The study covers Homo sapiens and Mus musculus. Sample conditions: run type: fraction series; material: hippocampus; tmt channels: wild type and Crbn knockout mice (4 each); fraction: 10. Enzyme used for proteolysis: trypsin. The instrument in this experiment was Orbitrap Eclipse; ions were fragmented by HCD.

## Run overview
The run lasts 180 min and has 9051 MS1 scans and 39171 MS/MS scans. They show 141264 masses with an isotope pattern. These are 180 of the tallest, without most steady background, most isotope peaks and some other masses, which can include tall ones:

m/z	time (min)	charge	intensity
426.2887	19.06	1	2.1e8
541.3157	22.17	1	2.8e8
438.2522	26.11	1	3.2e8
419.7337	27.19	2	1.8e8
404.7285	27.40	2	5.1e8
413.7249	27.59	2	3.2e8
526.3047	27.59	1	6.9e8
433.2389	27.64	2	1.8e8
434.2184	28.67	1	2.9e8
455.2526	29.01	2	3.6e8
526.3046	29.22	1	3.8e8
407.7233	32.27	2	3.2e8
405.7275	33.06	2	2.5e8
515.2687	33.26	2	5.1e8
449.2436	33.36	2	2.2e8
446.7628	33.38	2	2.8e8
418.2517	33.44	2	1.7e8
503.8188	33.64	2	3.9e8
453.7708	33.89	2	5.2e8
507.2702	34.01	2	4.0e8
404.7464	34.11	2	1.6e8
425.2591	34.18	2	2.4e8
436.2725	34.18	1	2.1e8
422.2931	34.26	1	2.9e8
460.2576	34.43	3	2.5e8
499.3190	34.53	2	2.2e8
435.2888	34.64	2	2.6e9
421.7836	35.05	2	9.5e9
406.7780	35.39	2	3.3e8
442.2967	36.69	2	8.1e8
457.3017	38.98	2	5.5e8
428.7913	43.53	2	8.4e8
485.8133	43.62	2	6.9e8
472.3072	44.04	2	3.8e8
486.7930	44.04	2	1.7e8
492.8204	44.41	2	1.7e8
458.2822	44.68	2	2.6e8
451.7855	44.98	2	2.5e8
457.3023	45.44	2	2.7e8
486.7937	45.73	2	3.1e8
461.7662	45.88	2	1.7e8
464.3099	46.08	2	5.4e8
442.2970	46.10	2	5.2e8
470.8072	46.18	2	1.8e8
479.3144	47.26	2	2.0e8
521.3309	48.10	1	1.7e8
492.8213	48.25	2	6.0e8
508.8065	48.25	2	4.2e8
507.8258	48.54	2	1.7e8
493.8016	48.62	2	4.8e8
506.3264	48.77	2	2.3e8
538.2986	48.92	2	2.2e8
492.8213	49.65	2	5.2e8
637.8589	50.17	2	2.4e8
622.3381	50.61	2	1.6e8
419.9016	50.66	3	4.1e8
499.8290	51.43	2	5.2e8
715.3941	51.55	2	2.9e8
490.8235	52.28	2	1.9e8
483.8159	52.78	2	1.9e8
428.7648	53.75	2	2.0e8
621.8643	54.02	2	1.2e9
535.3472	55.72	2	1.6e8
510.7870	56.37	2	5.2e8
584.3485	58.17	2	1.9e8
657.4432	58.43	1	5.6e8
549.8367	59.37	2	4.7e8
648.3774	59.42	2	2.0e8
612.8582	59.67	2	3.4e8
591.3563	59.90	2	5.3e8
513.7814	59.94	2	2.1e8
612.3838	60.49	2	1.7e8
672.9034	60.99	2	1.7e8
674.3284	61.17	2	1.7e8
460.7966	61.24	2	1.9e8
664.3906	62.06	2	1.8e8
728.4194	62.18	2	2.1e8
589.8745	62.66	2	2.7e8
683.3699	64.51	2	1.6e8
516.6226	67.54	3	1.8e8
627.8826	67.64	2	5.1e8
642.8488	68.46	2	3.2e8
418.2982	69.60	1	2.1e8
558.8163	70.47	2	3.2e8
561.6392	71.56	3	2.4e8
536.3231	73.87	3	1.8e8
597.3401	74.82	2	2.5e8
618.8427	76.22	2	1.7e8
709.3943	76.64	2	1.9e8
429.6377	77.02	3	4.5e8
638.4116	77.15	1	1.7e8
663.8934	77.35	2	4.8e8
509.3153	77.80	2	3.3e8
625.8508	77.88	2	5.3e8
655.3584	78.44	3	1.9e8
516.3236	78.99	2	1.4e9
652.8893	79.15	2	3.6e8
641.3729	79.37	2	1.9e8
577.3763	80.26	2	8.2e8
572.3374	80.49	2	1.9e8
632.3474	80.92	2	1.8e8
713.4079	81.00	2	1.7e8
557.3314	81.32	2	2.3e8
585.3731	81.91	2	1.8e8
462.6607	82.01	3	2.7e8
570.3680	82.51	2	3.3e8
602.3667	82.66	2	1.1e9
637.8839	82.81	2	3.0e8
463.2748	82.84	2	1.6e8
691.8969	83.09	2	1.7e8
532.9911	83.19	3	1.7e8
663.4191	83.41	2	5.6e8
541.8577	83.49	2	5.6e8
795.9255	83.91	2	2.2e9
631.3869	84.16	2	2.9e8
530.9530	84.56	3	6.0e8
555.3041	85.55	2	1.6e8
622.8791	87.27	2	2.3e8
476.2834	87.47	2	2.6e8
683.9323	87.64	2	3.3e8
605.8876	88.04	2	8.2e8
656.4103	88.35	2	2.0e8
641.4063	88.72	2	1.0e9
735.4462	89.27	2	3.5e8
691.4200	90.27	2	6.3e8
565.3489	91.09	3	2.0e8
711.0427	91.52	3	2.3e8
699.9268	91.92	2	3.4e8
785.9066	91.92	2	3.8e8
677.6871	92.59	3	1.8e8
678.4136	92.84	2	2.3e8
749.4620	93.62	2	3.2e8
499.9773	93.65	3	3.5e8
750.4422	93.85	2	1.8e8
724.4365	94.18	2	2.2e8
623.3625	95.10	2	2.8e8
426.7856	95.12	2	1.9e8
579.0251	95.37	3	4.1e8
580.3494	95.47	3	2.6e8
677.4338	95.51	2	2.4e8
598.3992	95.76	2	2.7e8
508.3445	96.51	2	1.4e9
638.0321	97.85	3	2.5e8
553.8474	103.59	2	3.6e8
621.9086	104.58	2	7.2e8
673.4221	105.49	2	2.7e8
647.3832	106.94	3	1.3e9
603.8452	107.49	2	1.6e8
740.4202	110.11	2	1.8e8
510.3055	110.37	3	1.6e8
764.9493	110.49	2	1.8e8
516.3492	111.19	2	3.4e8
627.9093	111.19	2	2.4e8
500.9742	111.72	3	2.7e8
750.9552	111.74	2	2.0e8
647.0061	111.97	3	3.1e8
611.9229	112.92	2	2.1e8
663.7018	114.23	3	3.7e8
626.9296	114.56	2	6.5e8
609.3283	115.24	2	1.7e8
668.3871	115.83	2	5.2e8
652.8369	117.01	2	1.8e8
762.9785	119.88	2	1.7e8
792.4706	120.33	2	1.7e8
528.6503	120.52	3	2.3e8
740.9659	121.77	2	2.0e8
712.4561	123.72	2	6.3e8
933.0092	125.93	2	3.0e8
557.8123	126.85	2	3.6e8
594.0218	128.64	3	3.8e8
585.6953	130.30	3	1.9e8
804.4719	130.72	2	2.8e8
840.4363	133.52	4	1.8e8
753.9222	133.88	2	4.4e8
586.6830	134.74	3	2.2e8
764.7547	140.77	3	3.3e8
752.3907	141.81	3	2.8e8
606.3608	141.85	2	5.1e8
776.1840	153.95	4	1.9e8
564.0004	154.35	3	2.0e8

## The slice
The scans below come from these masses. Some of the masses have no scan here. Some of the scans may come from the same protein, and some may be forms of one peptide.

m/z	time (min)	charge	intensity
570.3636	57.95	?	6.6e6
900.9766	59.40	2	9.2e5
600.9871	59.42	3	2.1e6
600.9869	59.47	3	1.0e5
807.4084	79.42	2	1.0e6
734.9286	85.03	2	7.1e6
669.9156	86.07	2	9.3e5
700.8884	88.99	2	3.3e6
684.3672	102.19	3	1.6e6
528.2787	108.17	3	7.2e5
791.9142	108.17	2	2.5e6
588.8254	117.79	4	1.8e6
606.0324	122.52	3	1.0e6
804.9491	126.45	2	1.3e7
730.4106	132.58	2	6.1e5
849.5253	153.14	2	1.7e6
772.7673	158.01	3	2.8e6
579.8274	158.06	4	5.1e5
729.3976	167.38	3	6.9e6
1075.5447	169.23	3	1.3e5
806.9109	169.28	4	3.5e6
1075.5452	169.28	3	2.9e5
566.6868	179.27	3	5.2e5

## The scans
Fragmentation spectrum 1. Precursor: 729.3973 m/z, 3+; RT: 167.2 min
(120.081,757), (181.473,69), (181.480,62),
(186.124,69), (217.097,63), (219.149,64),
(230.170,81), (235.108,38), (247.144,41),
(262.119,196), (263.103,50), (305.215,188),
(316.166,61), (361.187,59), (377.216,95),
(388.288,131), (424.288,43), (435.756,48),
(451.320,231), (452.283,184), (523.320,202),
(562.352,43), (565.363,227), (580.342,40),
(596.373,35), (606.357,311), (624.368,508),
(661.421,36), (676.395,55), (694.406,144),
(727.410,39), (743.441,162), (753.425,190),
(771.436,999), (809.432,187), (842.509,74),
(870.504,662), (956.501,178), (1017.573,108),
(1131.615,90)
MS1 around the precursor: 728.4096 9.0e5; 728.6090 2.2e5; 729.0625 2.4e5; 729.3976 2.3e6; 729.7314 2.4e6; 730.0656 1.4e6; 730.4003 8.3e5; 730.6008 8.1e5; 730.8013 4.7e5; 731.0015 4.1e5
Plausible peptides:
1. [TMTpro]-FATFVFNVFDENK[TMTpro] | 99%
Matched peaks:
(120.081,757) <Imm-F>, (181.473,69) <none>, (181.480,62) <none>,
(186.124,69) <none>, (217.097,63) <none>, (219.149,64) <internal FV-CO>,
(230.170,81) <none>, (235.108,38) <internal FD-CO>, (247.144,41) <internal FV>,
(262.119,196) <internal FN>, (263.103,50) <internal FD>, (305.215,188) <intact tag>,
(316.166,61) <none>, (361.187,59) <internal VFN>, (377.216,95) <none>,
(388.288,131) <none>, (424.288,43) <a1>, (435.756,48) <none>,
(451.320,231) <y1>, (452.283,184) <b1>, (523.320,202) <b2>,
(562.352,43) <none>, (565.363,227) <y2>, (580.342,40) <none>,
(596.373,35) <a3>, (606.357,311) <b3-H2O>, (624.368,508) <b3>,
(661.421,36) <none>, (676.395,55) <y3-H2O>, (694.406,144) <y3>,
(727.410,39) <none>, (743.441,162) <a4>, (753.425,190) <b4-H2O>,
(771.436,999) <b4>, (809.432,187) <y4>, (842.509,74) <a5>,
(870.504,662) <b5>, (956.501,178) <y5>, (1017.573,108) <b6>,
(1131.615,90) <b7>

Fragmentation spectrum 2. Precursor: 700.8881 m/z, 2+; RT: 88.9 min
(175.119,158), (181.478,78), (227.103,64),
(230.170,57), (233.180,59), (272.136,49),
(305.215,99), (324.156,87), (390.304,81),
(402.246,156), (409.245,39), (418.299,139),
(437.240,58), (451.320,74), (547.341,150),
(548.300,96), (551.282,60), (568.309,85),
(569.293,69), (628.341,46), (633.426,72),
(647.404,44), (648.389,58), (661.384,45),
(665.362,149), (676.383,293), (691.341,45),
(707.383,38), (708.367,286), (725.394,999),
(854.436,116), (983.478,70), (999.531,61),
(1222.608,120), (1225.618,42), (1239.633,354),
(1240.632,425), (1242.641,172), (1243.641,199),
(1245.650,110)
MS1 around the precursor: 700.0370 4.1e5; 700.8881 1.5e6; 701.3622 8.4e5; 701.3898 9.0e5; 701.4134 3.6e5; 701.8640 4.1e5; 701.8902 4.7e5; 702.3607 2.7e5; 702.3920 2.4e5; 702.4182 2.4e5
Plausible peptides:
1. [TMTpro]-LEEPPELNR | 99%
Matched peaks:
(175.119,158) <y1>, (181.478,78) <none>, (227.103,64) <internal EP>,
(230.170,57) <none>, (233.180,59) <none>, (272.136,49) <y2-NH3>,
(305.215,99) <intact tag>, (324.156,87) <internal EPP>, (390.304,81) <a1>,
(402.246,156) <y3>, (409.245,39) <none>, (418.299,139) <b1>,
(437.240,58) <internal PPEL>, (451.320,74) <none>, (547.341,150) <b2>,
(548.300,96) <none>, (551.282,60) <internal PPELN>, (568.309,85) <none>,
(569.293,69) <none>, (628.341,46) <y5>, (633.426,72) <none>,
(647.404,44) <none>, (648.389,58) <a3>, (661.384,45) <none>,
(665.362,149) <none>, (676.383,293) <b3>, (691.341,45) <none>,
(707.383,38) <y6-H2O>, (708.367,286) <y6-NH3>, (725.394,999) <y6>,
(854.436,116) <y7>, (983.478,70) <y8>, (999.531,61) <b6>,
(1222.608,120) <none>, (1225.618,42) <none>, (1239.633,354) <none>,
(1240.632,425) <none>, (1242.641,172) <none>, (1243.641,199) <none>,
(1245.650,110) <none>

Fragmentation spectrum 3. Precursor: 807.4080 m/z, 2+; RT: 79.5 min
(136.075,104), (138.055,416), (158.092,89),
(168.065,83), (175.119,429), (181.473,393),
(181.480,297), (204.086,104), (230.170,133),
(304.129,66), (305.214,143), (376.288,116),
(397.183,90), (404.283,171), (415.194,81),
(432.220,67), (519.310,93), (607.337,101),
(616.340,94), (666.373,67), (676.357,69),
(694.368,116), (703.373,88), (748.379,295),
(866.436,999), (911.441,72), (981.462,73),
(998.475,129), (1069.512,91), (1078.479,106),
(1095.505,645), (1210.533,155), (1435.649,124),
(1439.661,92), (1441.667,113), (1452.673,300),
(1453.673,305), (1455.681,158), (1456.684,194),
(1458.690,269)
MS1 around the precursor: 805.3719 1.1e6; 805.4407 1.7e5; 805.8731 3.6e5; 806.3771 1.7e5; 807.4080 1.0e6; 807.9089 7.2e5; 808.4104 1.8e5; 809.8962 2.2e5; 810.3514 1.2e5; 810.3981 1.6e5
Plausible peptides:
1. [TMTpro]-VDNDYSALQER | 99%
Matched peaks:
(136.075,104) <Imm-Y>, (138.055,416) <none>, (158.092,89) <y1-NH3>,
(168.065,83) <none>, (175.119,429) <y1>, (181.473,393) <none>,
(181.480,297) <none>, (204.086,104) <none>, (230.170,133) <none>,
(304.129,66) <none>, (305.214,143) <intact tag>, (376.288,116) <a1>,
(397.183,90) <none>, (404.283,171) <b1>, (415.194,81) <y3-NH3>,
(432.220,67) <y3>, (519.310,93) <b2>, (607.337,101) <none>,
(616.340,94) <y5>, (666.373,67) <none>, (676.357,69) <none>,
(694.368,116) <none>, (703.373,88) <y6>, (748.379,295) <b4>,
(866.436,999) <y7>, (911.441,72) <b5>, (981.462,73) <y8>,
(998.475,129) <b6>, (1069.512,91) <b7>, (1078.479,106) <y9-NH3>,
(1095.505,645) <y9>, (1210.533,155) <y10>, (1435.649,124) <none>,
(1439.661,92) <none>, (1441.667,113) <none>, (1452.673,300) <none>,
(1453.673,305) <none>, (1455.681,158) <none>, (1456.684,194) <none>,
(1458.690,269) <none>

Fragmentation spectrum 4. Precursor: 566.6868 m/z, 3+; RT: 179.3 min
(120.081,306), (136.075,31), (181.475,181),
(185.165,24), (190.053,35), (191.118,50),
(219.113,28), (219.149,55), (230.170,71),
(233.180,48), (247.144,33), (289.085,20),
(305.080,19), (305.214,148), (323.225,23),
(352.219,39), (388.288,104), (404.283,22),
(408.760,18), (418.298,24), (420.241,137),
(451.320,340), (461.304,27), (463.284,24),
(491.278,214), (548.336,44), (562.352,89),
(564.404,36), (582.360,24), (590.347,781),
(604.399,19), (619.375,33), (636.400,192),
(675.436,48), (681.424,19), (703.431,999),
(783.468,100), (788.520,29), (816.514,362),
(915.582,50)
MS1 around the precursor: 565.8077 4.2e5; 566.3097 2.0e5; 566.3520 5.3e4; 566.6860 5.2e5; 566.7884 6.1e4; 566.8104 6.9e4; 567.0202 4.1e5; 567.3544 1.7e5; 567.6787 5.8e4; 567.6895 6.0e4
Plausible peptides:
1. [TMTpro]-DAVLLVFANK[TMTpro] | 99%
Matched peaks:
(120.081,306) <Imm-F>, (136.075,31) <none>, (181.475,181) <none>,
(185.165,24) <none>, (190.053,35) <none>, (191.118,50) <internal FA-CO>,
(219.113,28) <internal FA>, (219.149,55) <internal VF-CO>, (230.170,71) <none>,
(233.180,48) <none>, (247.144,33) <internal VF>, (289.085,20) <none>,
(305.080,19) <none>, (305.214,148) <intact tag>, (323.225,23) <none>,
(352.219,39) <none>, (388.288,104) <none>, (404.283,22) <none>,
(408.760,18) <none>, (418.298,24) <none>, (420.241,137) <b1>,
(451.320,340) <y1>, (461.304,27) <none>, (463.284,24) <a2>,
(491.278,214) <b2>, (548.336,44) <y2-NH3>, (562.352,89) <a3>,
(564.404,36) <none>, (582.360,24) <none>, (590.347,781) <b3>,
(604.399,19) <none>, (619.375,33) <y3-NH3>, (636.400,192) <y3>,
(675.436,48) <a4>, (681.424,19) <none>, (703.431,999) <b4>,
(783.468,100) <y4>, (788.520,29) <a5>, (816.514,362) <b5>,
(915.582,50) <b6>

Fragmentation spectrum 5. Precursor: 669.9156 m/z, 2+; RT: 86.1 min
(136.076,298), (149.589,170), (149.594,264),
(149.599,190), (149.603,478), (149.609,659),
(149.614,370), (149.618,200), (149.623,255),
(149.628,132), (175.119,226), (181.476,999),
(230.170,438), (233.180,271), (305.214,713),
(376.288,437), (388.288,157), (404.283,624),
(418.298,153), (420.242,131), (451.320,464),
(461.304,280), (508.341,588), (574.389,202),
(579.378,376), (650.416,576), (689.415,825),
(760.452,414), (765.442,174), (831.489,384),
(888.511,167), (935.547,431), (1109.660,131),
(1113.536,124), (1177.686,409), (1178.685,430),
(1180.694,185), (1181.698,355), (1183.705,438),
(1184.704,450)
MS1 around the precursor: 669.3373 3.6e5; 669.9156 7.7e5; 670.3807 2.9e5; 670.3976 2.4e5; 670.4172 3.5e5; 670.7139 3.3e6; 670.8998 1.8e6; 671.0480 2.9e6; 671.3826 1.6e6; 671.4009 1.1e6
Plausible peptides:
1. [TMTpro]-VGLDAAGK[TMTpro] | 99%
Matched peaks:
(136.076,298) <none>, (149.589,170) <none>, (149.594,264) <none>,
(149.599,190) <none>, (149.603,478) <none>, (149.609,659) <none>,
(149.614,370) <none>, (149.618,200) <none>, (149.623,255) <none>,
(149.628,132) <none>, (175.119,226) <none>, (181.476,999) <none>,
(230.170,438) <none>, (233.180,271) <none>, (305.214,713) <intact tag>,
(376.288,437) <a1>, (388.288,157) <none>, (404.283,624) <b1>,
(418.298,153) <none>, (420.242,131) <none>, (451.320,464) <y1>,
(461.304,280) <b2>, (508.341,588) <y2>, (574.389,202) <b3>,
(579.378,376) <y3>, (650.416,576) <y4>, (689.415,825) <b4>,
(760.452,414) <b5>, (765.442,174) <y5>, (831.489,384) <b6>,
(888.511,167) <b7>, (935.547,431) <y7>, (1109.660,131) <none>,
(1113.536,124) <none>, (1177.686,409) <none>, (1178.685,430) <none>,
(1180.694,185) <none>, (1181.698,355) <none>, (1183.705,438) <none>,
(1184.704,450) <none>

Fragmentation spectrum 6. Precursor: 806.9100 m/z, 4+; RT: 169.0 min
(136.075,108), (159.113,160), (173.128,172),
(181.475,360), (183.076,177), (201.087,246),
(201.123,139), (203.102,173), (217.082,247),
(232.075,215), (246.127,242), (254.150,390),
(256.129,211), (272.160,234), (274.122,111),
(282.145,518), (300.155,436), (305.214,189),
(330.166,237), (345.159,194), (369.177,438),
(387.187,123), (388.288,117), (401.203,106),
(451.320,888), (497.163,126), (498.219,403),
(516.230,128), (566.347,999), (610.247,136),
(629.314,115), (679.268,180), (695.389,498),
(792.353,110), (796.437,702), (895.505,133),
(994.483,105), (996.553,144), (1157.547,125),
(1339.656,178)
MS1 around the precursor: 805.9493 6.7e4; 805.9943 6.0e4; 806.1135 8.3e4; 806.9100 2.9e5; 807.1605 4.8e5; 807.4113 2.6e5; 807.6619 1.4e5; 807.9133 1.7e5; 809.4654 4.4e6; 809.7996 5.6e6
Plausible peptides:
1. [Acetyl]-ASVSELAC[Carbamidomethyl]IYSALILHDDEVTVTEDK[TMTpro] | 90%
Matched peaks:
(136.075,108) <Imm-Y>, (159.113,160) <none>, (173.128,172) <internal VT-CO>,
(181.475,360) <none>, (183.076,177) <b2-H2O>, (201.087,246) <b2>,
(201.123,139) <internal VT>, (203.102,173) <none>, (217.082,247) <internal SE>,
(232.075,215) <internal AC[Carbamidomethyl]>, (246.127,242) <internal C[Carbamidomethyl]I-CO>, (254.150,390) <none>,
(256.129,211) <none>, (272.160,234) <a3>, (274.122,111) <internal C[Carbamidomethyl]I>,
(282.145,518) <b3-H2O>, (300.155,436) <b3>, (305.214,189) <intact tag>,
(330.166,237) <internal SEL>, (345.159,194) <internal LAC[Carbamidomethyl]>, (369.177,438) <b4-H2O>,
(387.187,123) <b4>, (388.288,117) <none>, (401.203,106) <internal SELA>,
(451.320,888) <y1>, (497.163,126) <internal HDDE>, (498.219,403) <b5-H2O>,
(516.230,128) <b5>, (566.347,999) <y2>, (610.247,136) <none>,
(629.314,115) <b6>, (679.268,180) <none>, (695.389,498) <y3>,
(792.353,110) <none>, (796.437,702) <y4>, (895.505,133) <y5>,
(994.483,105) <none>, (996.553,144) <y6>, (1157.547,125) <none>,
(1339.656,178) <none>

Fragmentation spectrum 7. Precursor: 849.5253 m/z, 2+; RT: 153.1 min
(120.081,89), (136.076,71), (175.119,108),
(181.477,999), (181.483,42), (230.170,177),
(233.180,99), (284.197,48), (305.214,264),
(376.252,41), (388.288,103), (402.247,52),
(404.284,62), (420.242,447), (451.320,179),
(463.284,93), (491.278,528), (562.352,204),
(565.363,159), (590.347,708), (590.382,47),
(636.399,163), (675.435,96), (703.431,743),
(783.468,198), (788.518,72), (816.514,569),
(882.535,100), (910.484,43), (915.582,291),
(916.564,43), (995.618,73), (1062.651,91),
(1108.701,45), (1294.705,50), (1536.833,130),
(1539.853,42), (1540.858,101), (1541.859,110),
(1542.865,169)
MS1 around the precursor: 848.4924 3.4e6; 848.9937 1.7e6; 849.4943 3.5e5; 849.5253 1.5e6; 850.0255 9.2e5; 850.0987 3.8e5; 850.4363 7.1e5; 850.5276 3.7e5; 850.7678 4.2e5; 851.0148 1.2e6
The same neutral mass as scan 4, in a different charge state, but 26 min earlier. The peaks in common include scan 4's b2, b3, b4, b5, b6, y1, y3 and y4.
Plausible peptides:
1. [TMTpro]-DAVLLVFANK[TMTpro] | 99%
Matched peaks:
(120.081,89) <Imm-F>, (136.076,71) <none>, (175.119,108) <none>,
(181.477,999) <none>, (181.483,42) <none>, (230.170,177) <none>,
(233.180,99) <none>, (284.197,48) <internal AVL>, (305.214,264) <intact tag>,
(376.252,41) <none>, (388.288,103) <none>, (402.247,52) <none>,
(404.284,62) <none>, (420.242,447) <b1>, (451.320,179) <y1>,
(463.284,93) <a2>, (491.278,528) <b2>, (562.352,204) <a3>,
(565.363,159) <y2>, (590.347,708) <b3>, (590.382,47) <none>,
(636.399,163) <y3>, (675.435,96) <a4>, (703.431,743) <b4>,
(783.468,198) <y4>, (788.518,72) <a5>, (816.514,569) <b5>,
(882.535,100) <y5>, (910.484,43) <none>, (915.582,291) <b6>,
(916.564,43) <none>, (995.618,73) <y6>, (1062.651,91) <b7>,
(1108.701,45) <y7>, (1294.705,50) <none>, (1536.833,130) <none>,
(1539.853,42) <none>, (1540.858,101) <none>, (1541.859,110) <none>,
(1542.865,169) <none>

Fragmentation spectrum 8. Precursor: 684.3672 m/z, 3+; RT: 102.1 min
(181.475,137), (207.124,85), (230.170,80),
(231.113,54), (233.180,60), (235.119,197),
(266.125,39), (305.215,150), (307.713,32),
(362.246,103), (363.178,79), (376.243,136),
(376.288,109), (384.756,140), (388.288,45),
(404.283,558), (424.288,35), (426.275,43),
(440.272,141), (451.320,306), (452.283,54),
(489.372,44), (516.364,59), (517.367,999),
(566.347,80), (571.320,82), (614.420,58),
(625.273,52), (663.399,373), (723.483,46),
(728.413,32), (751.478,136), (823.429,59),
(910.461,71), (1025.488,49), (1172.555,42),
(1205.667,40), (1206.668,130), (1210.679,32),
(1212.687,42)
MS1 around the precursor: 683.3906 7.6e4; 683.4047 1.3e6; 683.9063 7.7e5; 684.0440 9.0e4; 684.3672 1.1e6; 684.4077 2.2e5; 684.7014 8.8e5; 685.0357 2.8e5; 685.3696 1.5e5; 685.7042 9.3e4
Plausible peptides:
1. [TMTpro]-VIPHQFDSC[Carbamidomethyl]PDK[TMTpro] | 99%
Matched peaks:
(181.475,137) <none>, (207.124,85) <internal PH-CO>, (230.170,80) <none>,
(231.113,54) <none>, (233.180,60) <none>, (235.119,197) <internal PH>,
(266.125,39) <internal HQ>, (305.215,150) <intact tag>, (307.713,32) <none>,
(362.246,103) <none>, (363.178,79) <internal PHQ>, (376.243,136) <b4++>,
(376.288,109) <a1>, (384.756,140) <none>, (388.288,45) <none>,
(404.283,558) <b1>, (424.288,35) <none>, (426.275,43) <none>,
(440.272,141) <b5++>, (451.320,306) <y1>, (452.283,54) <none>,
(489.372,44) <a2>, (516.364,59) <none>, (517.367,999) <b2>,
(566.347,80) <y2>, (571.320,82) <b7++>, (614.420,58) <b3>,
(625.273,52) <internal PHQFD>, (663.399,373) <y3>, (723.483,46) <a4>,
(728.413,32) <none>, (751.478,136) <b4>, (823.429,59) <y4>,
(910.461,71) <y5>, (1025.488,49) <y6>, (1172.555,42) <y7>,
(1205.667,40) <none>, (1206.668,130) <none>, (1210.679,32) <none>,
(1212.687,42) <none>

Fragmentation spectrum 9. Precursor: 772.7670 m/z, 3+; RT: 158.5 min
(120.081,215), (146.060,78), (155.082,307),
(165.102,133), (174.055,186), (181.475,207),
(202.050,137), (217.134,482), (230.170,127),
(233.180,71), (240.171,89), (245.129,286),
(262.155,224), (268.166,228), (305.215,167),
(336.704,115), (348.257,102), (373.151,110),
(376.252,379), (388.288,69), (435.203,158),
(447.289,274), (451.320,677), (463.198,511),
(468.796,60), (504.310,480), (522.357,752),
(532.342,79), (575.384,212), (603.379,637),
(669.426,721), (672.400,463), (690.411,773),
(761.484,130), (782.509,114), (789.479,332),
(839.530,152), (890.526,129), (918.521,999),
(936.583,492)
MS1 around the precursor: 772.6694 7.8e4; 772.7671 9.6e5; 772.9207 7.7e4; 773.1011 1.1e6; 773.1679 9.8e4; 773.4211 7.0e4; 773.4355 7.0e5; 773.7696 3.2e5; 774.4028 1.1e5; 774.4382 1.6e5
Plausible peptides:
1. [TMTpro]-AAGVSVEPFW[Dioxidation]PGLFAK[TMTpro] | 85%
2. other | 15%
Matched peaks:
(120.081,215) <Imm-F>, (146.060,78) <none>, (155.082,307) <internal PG>,
(165.102,133) <none>, (174.055,186) <none>, (181.475,207) <none>,
(202.050,137) <none>, (217.134,482) <internal PF-CO>, (230.170,127) <none>,
(233.180,71) <none>, (240.171,89) <none>, (245.129,286) <internal PF>,
(262.155,224) <none>, (268.166,228) <internal PGL>, (305.215,167) <intact tag>,
(336.704,115) <none>, (348.257,102) <a1>, (373.151,110) <internal W[Dioxidation]PG>,
(376.252,379) <b1>, (388.288,69) <none>, (435.203,158) <none>,
(447.289,274) <b2>, (451.320,677) <y1>, (463.198,511) <internal PFW[Dioxidation]>,
(468.796,60) <y6++>, (504.310,480) <b3>, (522.357,752) <y2>,
(532.342,79) <none>, (575.384,212) <a4>, (603.379,637) <b4>,
(669.426,721) <y3>, (672.400,463) <b5-H2O>, (690.411,773) <b5>,
(761.484,130) <a6>, (782.509,114) <y4>, (789.479,332) <b6>,
(839.530,152) <y5>, (890.526,129) <a7>, (918.521,999) <b7>,
(936.583,492) <y6>

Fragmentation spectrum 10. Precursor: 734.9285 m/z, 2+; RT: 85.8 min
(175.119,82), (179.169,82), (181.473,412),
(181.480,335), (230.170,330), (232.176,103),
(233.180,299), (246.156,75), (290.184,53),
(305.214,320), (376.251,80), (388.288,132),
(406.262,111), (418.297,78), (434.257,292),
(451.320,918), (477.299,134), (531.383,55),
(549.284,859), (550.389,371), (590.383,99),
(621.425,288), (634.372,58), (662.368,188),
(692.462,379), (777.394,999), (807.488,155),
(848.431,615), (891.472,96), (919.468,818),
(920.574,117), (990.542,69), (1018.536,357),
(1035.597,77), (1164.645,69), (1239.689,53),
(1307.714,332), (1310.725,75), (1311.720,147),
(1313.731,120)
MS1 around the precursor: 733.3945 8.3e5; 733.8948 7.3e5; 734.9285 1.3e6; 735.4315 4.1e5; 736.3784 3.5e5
Plausible peptides:
1. [TMTpro]-EDIDAAVK[TMTpro] | 99%
Matched peaks:
(175.119,82) <none>, (179.169,82) <none>, (181.473,412) <none>,
(181.480,335) <none>, (230.170,330) <none>, (232.176,103) <none>,
(233.180,299) <none>, (246.156,75) <none>, (290.184,53) <none>,
(305.214,320) <intact tag>, (376.251,80) <none>, (388.288,132) <none>,
(406.262,111) <a1>, (418.297,78) <none>, (434.257,292) <b1>,
(451.320,918) <y1>, (477.299,134) <none>, (531.383,55) <none>,
(549.284,859) <b2>, (550.389,371) <y2>, (590.383,99) <none>,
(621.425,288) <y3>, (634.372,58) <a3>, (662.368,188) <b3>,
(692.462,379) <y4>, (777.394,999) <b4>, (807.488,155) <y5>,
(848.431,615) <b5>, (891.472,96) <a6>, (919.468,818) <b6>,
(920.574,117) <y6>, (990.542,69) <a7>, (1018.536,357) <b7>,
(1035.597,77) <y7>, (1164.645,69) <none>, (1239.689,53) <none>,
(1307.714,332) <none>, (1310.725,75) <none>, (1311.720,147) <none>,
(1313.731,120) <none>

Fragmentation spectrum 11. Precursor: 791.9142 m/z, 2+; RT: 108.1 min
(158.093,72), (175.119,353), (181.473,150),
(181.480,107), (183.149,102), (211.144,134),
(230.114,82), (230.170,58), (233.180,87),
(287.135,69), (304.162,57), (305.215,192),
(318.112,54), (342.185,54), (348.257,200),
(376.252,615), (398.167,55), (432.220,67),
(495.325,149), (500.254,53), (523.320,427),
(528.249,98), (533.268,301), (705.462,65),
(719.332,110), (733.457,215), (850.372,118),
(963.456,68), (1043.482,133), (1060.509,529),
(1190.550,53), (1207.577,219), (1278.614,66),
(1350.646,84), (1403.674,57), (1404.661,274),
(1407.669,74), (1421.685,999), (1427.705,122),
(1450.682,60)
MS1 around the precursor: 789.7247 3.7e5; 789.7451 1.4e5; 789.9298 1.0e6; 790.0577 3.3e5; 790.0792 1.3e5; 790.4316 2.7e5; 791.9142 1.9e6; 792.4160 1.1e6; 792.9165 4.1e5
Plausible peptides:
1. [TMTpro]-AFPLMGETQER | 99%
Matched peaks:
(158.093,72) <y1-NH3>, (175.119,353) <y1>, (181.473,150) <none>,
(181.480,107) <none>, (183.149,102) <internal PL-CO>, (211.144,134) <internal PL>,
(230.114,82) <internal TQ>, (230.170,58) <none>, (233.180,87) <none>,
(287.135,69) <y2-NH3>, (304.162,57) <y2>, (305.215,192) <intact tag>,
(318.112,54) <internal MGE>, (342.185,54) <internal PLM>, (348.257,200) <a1>,
(376.252,615) <b1>, (398.167,55) <none>, (432.220,67) <y3>,
(495.325,149) <a2>, (500.254,53) <none>, (523.320,427) <b2>,
(528.249,98) <internal PLMGE>, (533.268,301) <y4>, (705.462,65) <a4>,
(719.332,110) <y6>, (733.457,215) <b4>, (850.372,118) <y7>,
(963.456,68) <y8>, (1043.482,133) <y9-NH3>, (1060.509,529) <y9>,
(1190.550,53) <y10-NH3>, (1207.577,219) <y10>, (1278.614,66) <none>,
(1350.646,84) <none>, (1403.674,57) <none>, (1404.661,274) <none>,
(1407.669,74) <none>, (1421.685,999) <none>, (1427.705,122) <none>,
(1450.682,60) <none>

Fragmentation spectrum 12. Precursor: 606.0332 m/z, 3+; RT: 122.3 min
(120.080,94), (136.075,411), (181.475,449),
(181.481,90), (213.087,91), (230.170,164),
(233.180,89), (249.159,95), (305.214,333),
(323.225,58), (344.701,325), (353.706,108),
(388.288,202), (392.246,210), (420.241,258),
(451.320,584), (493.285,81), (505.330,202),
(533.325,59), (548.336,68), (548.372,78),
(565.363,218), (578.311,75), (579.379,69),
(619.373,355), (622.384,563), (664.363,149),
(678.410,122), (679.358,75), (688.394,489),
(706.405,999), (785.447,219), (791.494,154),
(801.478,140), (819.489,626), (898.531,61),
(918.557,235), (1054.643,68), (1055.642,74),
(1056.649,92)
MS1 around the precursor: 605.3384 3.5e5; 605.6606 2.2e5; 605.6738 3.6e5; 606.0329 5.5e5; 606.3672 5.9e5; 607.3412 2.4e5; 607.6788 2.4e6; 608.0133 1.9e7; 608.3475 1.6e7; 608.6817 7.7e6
Plausible peptides:
1. [TMTpro]-SLNSLVLYGNK[TMTpro] | 99%
Matched peaks:
(120.080,94) <none>, (136.075,411) <Imm-Y>, (181.475,449) <none>,
(181.481,90) <none>, (213.087,91) <none>, (230.170,164) <none>,
(233.180,89) <none>, (249.159,95) <none>, (305.214,333) <intact tag>,
(323.225,58) <none>, (344.701,325) <none>, (353.706,108) <none>,
(388.288,202) <none>, (392.246,210) <b1>, (420.241,258) <none>,
(451.320,584) <y1>, (493.285,81) <none>, (505.330,202) <b2>,
(533.325,59) <none>, (548.336,68) <y2-NH3>, (548.372,78) <none>,
(565.363,218) <y2>, (578.311,75) <none>, (579.379,69) <none>,
(619.373,355) <b3>, (622.384,563) <y3>, (664.363,149) <none>,
(678.410,122) <a4>, (679.358,75) <none>, (688.394,489) <b4-H2O>,
(706.405,999) <b4>, (785.447,219) <y4>, (791.494,154) <a5>,
(801.478,140) <b5-H2O>, (819.489,626) <b5>, (898.531,61) <y5>,
(918.557,235) <b6>, (1054.643,68) <none>, (1055.642,74) <none>,
(1056.649,92) <none>

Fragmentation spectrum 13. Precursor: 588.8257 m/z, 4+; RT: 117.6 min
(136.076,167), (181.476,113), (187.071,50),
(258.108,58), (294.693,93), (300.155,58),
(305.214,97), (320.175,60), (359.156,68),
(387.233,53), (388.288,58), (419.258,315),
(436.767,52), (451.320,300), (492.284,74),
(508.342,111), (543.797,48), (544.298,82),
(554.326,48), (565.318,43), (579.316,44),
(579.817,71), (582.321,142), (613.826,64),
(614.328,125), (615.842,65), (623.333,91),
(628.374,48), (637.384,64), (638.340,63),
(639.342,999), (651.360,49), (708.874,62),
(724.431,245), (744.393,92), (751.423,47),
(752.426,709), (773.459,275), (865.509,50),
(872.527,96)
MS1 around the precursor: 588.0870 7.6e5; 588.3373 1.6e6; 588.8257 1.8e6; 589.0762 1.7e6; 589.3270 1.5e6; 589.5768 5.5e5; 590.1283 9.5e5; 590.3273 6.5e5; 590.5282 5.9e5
Plausible peptides:
1. [TMTpro]-NYGILADATEQVGQHK[TMTpro] | 99%
Matched peaks:
(136.076,167) <Imm-Y>, (181.476,113) <none>, (187.071,50) <internal AD>,
(258.108,58) <internal EQ>, (294.693,93) <y2++>, (300.155,58) <internal LAD>,
(305.214,97) <intact tag>, (320.175,60) <none>, (359.156,68) <internal TEQ>,
(387.233,53) <y4++>, (388.288,58) <none>, (419.258,315) <b1>,
(436.767,52) <y5++>, (451.320,300) <y1>, (492.284,74) <y6-NH3++>,
(508.342,111) <none>, (543.797,48) <none>, (544.298,82) <none>,
(554.326,48) <a2>, (565.318,43) <y7++>, (579.316,44) <none>,
(579.817,71) <none>, (582.321,142) <b2>, (613.826,64) <none>,
(614.328,125) <none>, (615.842,65) <y8++>, (623.333,91) <none>,
(628.374,48) <none>, (637.384,64) <none>, (638.340,63) <none>,
(639.342,999) <b3>, (651.360,49) <y9++>, (708.874,62) <y10++>,
(724.431,245) <a4>, (744.393,92) <y11++>, (751.423,47) <none>,
(752.426,709) <b4>, (773.459,275) <y4>, (865.509,50) <b5>,
(872.527,96) <y5>

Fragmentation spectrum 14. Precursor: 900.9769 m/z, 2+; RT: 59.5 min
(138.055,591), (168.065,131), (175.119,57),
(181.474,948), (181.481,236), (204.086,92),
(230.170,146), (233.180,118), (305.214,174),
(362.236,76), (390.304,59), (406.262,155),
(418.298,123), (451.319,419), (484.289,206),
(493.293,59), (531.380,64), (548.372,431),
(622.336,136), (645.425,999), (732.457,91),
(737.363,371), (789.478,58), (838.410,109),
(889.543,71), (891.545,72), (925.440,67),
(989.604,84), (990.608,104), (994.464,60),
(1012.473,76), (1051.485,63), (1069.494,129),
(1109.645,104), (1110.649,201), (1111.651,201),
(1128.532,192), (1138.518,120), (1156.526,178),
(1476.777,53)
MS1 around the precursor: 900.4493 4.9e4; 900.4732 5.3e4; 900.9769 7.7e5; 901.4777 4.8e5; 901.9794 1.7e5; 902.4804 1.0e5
Plausible peptides:
1. [TMTpro]-TSEDTSSGSPPK[TMTpro] | 99%
Matched peaks:
(138.055,591) <none>, (168.065,131) <none>, (175.119,57) <none>,
(181.474,948) <none>, (181.481,236) <none>, (204.086,92) <none>,
(230.170,146) <none>, (233.180,118) <none>, (305.214,174) <intact tag>,
(362.236,76) <none>, (390.304,59) <none>, (406.262,155) <b1>,
(418.298,123) <none>, (451.319,419) <y1>, (484.289,206) <none>,
(493.293,59) <b2>, (531.380,64) <none>, (548.372,431) <y2>,
(622.336,136) <b3>, (645.425,999) <y3>, (732.457,91) <y4>,
(737.363,371) <b4>, (789.478,58) <y5>, (838.410,109) <b5>,
(889.543,71) <none>, (891.545,72) <none>, (925.440,67) <b6>,
(989.604,84) <none>, (990.608,104) <none>, (994.464,60) <b7-H2O>,
(1012.473,76) <b7>, (1051.485,63) <b8-H2O>, (1069.494,129) <b8>,
(1109.645,104) <none>, (1110.649,201) <none>, (1111.651,201) <none>,
(1128.532,192) <a9>, (1138.518,120) <b9-H2O>, (1156.526,178) <b9>,
(1476.777,53) <none>

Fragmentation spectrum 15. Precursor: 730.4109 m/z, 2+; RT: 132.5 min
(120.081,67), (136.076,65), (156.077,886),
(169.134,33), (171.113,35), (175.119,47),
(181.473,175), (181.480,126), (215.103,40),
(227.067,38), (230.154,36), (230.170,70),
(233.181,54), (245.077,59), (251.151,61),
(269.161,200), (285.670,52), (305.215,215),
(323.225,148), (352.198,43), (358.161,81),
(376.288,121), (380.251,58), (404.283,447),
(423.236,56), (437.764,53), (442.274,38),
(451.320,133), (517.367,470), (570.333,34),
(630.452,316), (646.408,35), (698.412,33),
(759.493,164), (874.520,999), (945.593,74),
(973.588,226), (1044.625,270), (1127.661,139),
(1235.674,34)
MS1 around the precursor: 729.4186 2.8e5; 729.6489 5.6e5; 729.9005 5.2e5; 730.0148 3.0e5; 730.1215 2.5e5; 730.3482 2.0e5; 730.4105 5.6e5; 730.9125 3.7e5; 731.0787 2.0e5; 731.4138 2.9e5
Plausible peptides:
1. [TMTpro]-VILEDVAM[Oxidation]LH | 99%
Matched peaks:
(120.081,67) <none>, (136.076,65) <none>, (156.077,886) <y1>,
(169.134,33) <none>, (171.113,35) <internal VA>, (175.119,47) <none>,
(181.473,175) <none>, (181.480,126) <none>, (215.103,40) <internal DV>,
(227.067,38) <internal ED-H2O>, (230.154,36) <none>, (230.170,70) <none>,
(233.181,54) <none>, (245.077,59) <internal ED>, (251.151,61) <y2-H2O>,
(269.161,200) <y2>, (285.670,52) <none>, (305.215,215) <intact tag>,
(323.225,148) <none>, (352.198,43) <y3-CH4SO>, (358.161,81) <internal LED>,
(376.288,121) <a1>, (380.251,58) <none>, (404.283,447) <b1>,
(423.236,56) <y4-CH4SO>, (437.764,53) <none>, (442.274,38) <none>,
(451.320,133) <none>, (517.367,470) <b2>, (570.333,34) <none>,
(630.452,316) <b3>, (646.408,35) <none>, (698.412,33) <p-CH4SO++>,
(759.493,164) <b4>, (874.520,999) <b5>, (945.593,74) <a6>,
(973.588,226) <b6>, (1044.625,270) <b7>, (1127.661,139) <b8-CH4SO>,
(1235.674,34) <none>

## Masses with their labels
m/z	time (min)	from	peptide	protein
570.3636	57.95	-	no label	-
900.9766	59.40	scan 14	[TMTpro]-TSEDTSSGSPPK[TMTpro]	Api5
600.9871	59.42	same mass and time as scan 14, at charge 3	[TMTpro]-TSEDTSSGSPPK[TMTpro]	Api5
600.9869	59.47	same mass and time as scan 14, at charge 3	[TMTpro]-TSEDTSSGSPPK[TMTpro]	Api5
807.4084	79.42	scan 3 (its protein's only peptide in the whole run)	[TMTpro]-VDNDYSALQER	Uri1 (rests on one peptide)
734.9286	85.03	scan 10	[TMTpro]-EDIDAAVK[TMTpro]	Eprs1
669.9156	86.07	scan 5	[TMTpro]-VGLDAAGK[TMTpro]	Arf1 (or a close relative)
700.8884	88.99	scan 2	[TMTpro]-LEEPPELNR	Irf2bp2
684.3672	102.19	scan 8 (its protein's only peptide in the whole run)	[TMTpro]-VIPHQFDSC[Carbamidomethyl]PDK[TMTpro]	Evi5l (rests on one peptide)
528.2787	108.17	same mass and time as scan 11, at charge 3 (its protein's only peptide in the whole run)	[TMTpro]-AFPLMGETQER	Psd2 (rests on one peptide)
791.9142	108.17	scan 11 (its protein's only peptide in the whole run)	[TMTpro]-AFPLMGETQER	Psd2 (rests on one peptide)
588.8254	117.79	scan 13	[TMTpro]-NYGILADATEQVGQHK[TMTpro]	Api5
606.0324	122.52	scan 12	[TMTpro]-SLNSLVLYGNK[TMTpro]	Slit2 (or a close relative)
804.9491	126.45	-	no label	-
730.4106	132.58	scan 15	[TMTpro]-VILEDVAM[Oxidation]LH	Eprs1
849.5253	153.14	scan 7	[TMTpro]-DAVLLVFANK[TMTpro]	Arf1 (or a close relative)
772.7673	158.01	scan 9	[TMTpro]-AAGVSVEPFW[Dioxidation]PGLFAK[TMTpro]	Rplp1
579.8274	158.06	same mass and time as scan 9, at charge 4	[TMTpro]-AAGVSVEPFW[Dioxidation]PGLFAK[TMTpro]	Rplp1
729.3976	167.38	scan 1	[TMTpro]-FATFVFNVFDENK[TMTpro]	Ncs1
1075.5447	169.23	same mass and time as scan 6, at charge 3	[Acetyl]-ASVSELAC[Carbamidomethyl]IYSALILHDDEVTVTEDK[TMTpro]	Rplp1
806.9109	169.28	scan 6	[Acetyl]-ASVSELAC[Carbamidomethyl]IYSALILHDDEVTVTEDK[TMTpro]	Rplp1
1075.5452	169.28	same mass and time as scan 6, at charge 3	[Acetyl]-ASVSELAC[Carbamidomethyl]IYSALILHDDEVTVTEDK[TMTpro]	Rplp1
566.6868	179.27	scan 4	[TMTpro]-DAVLLVFANK[TMTpro]	Arf1 (or a close relative)

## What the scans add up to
- Scans 4, 5 and 7: 2 peptides of ADP-ribosylation factor 1 (Arf1, P84078). These scans cover residues 23-30 and 118-127 of its 181 residues. Each could also come from a close relative.
- Scans 6 and 9: 2 peptides of Large ribosomal subunit protein P1 (Rplp1, P47955). These scans cover residues 2-27 and 34-49 of its 114 residues.
- Scans 10 and 15: 2 peptides of Bifunctional glutamate/proline--tRNA ligase (Eprs1, Q8CGC7). These scans cover residues 251-260 and 775-782 of its 1512 residues.
- Scans 13 and 14: 2 peptides of Apoptosis inhibitor 5 (Api5, O35841). These scans cover residues 10-25 and 456-467 of its 504 residues.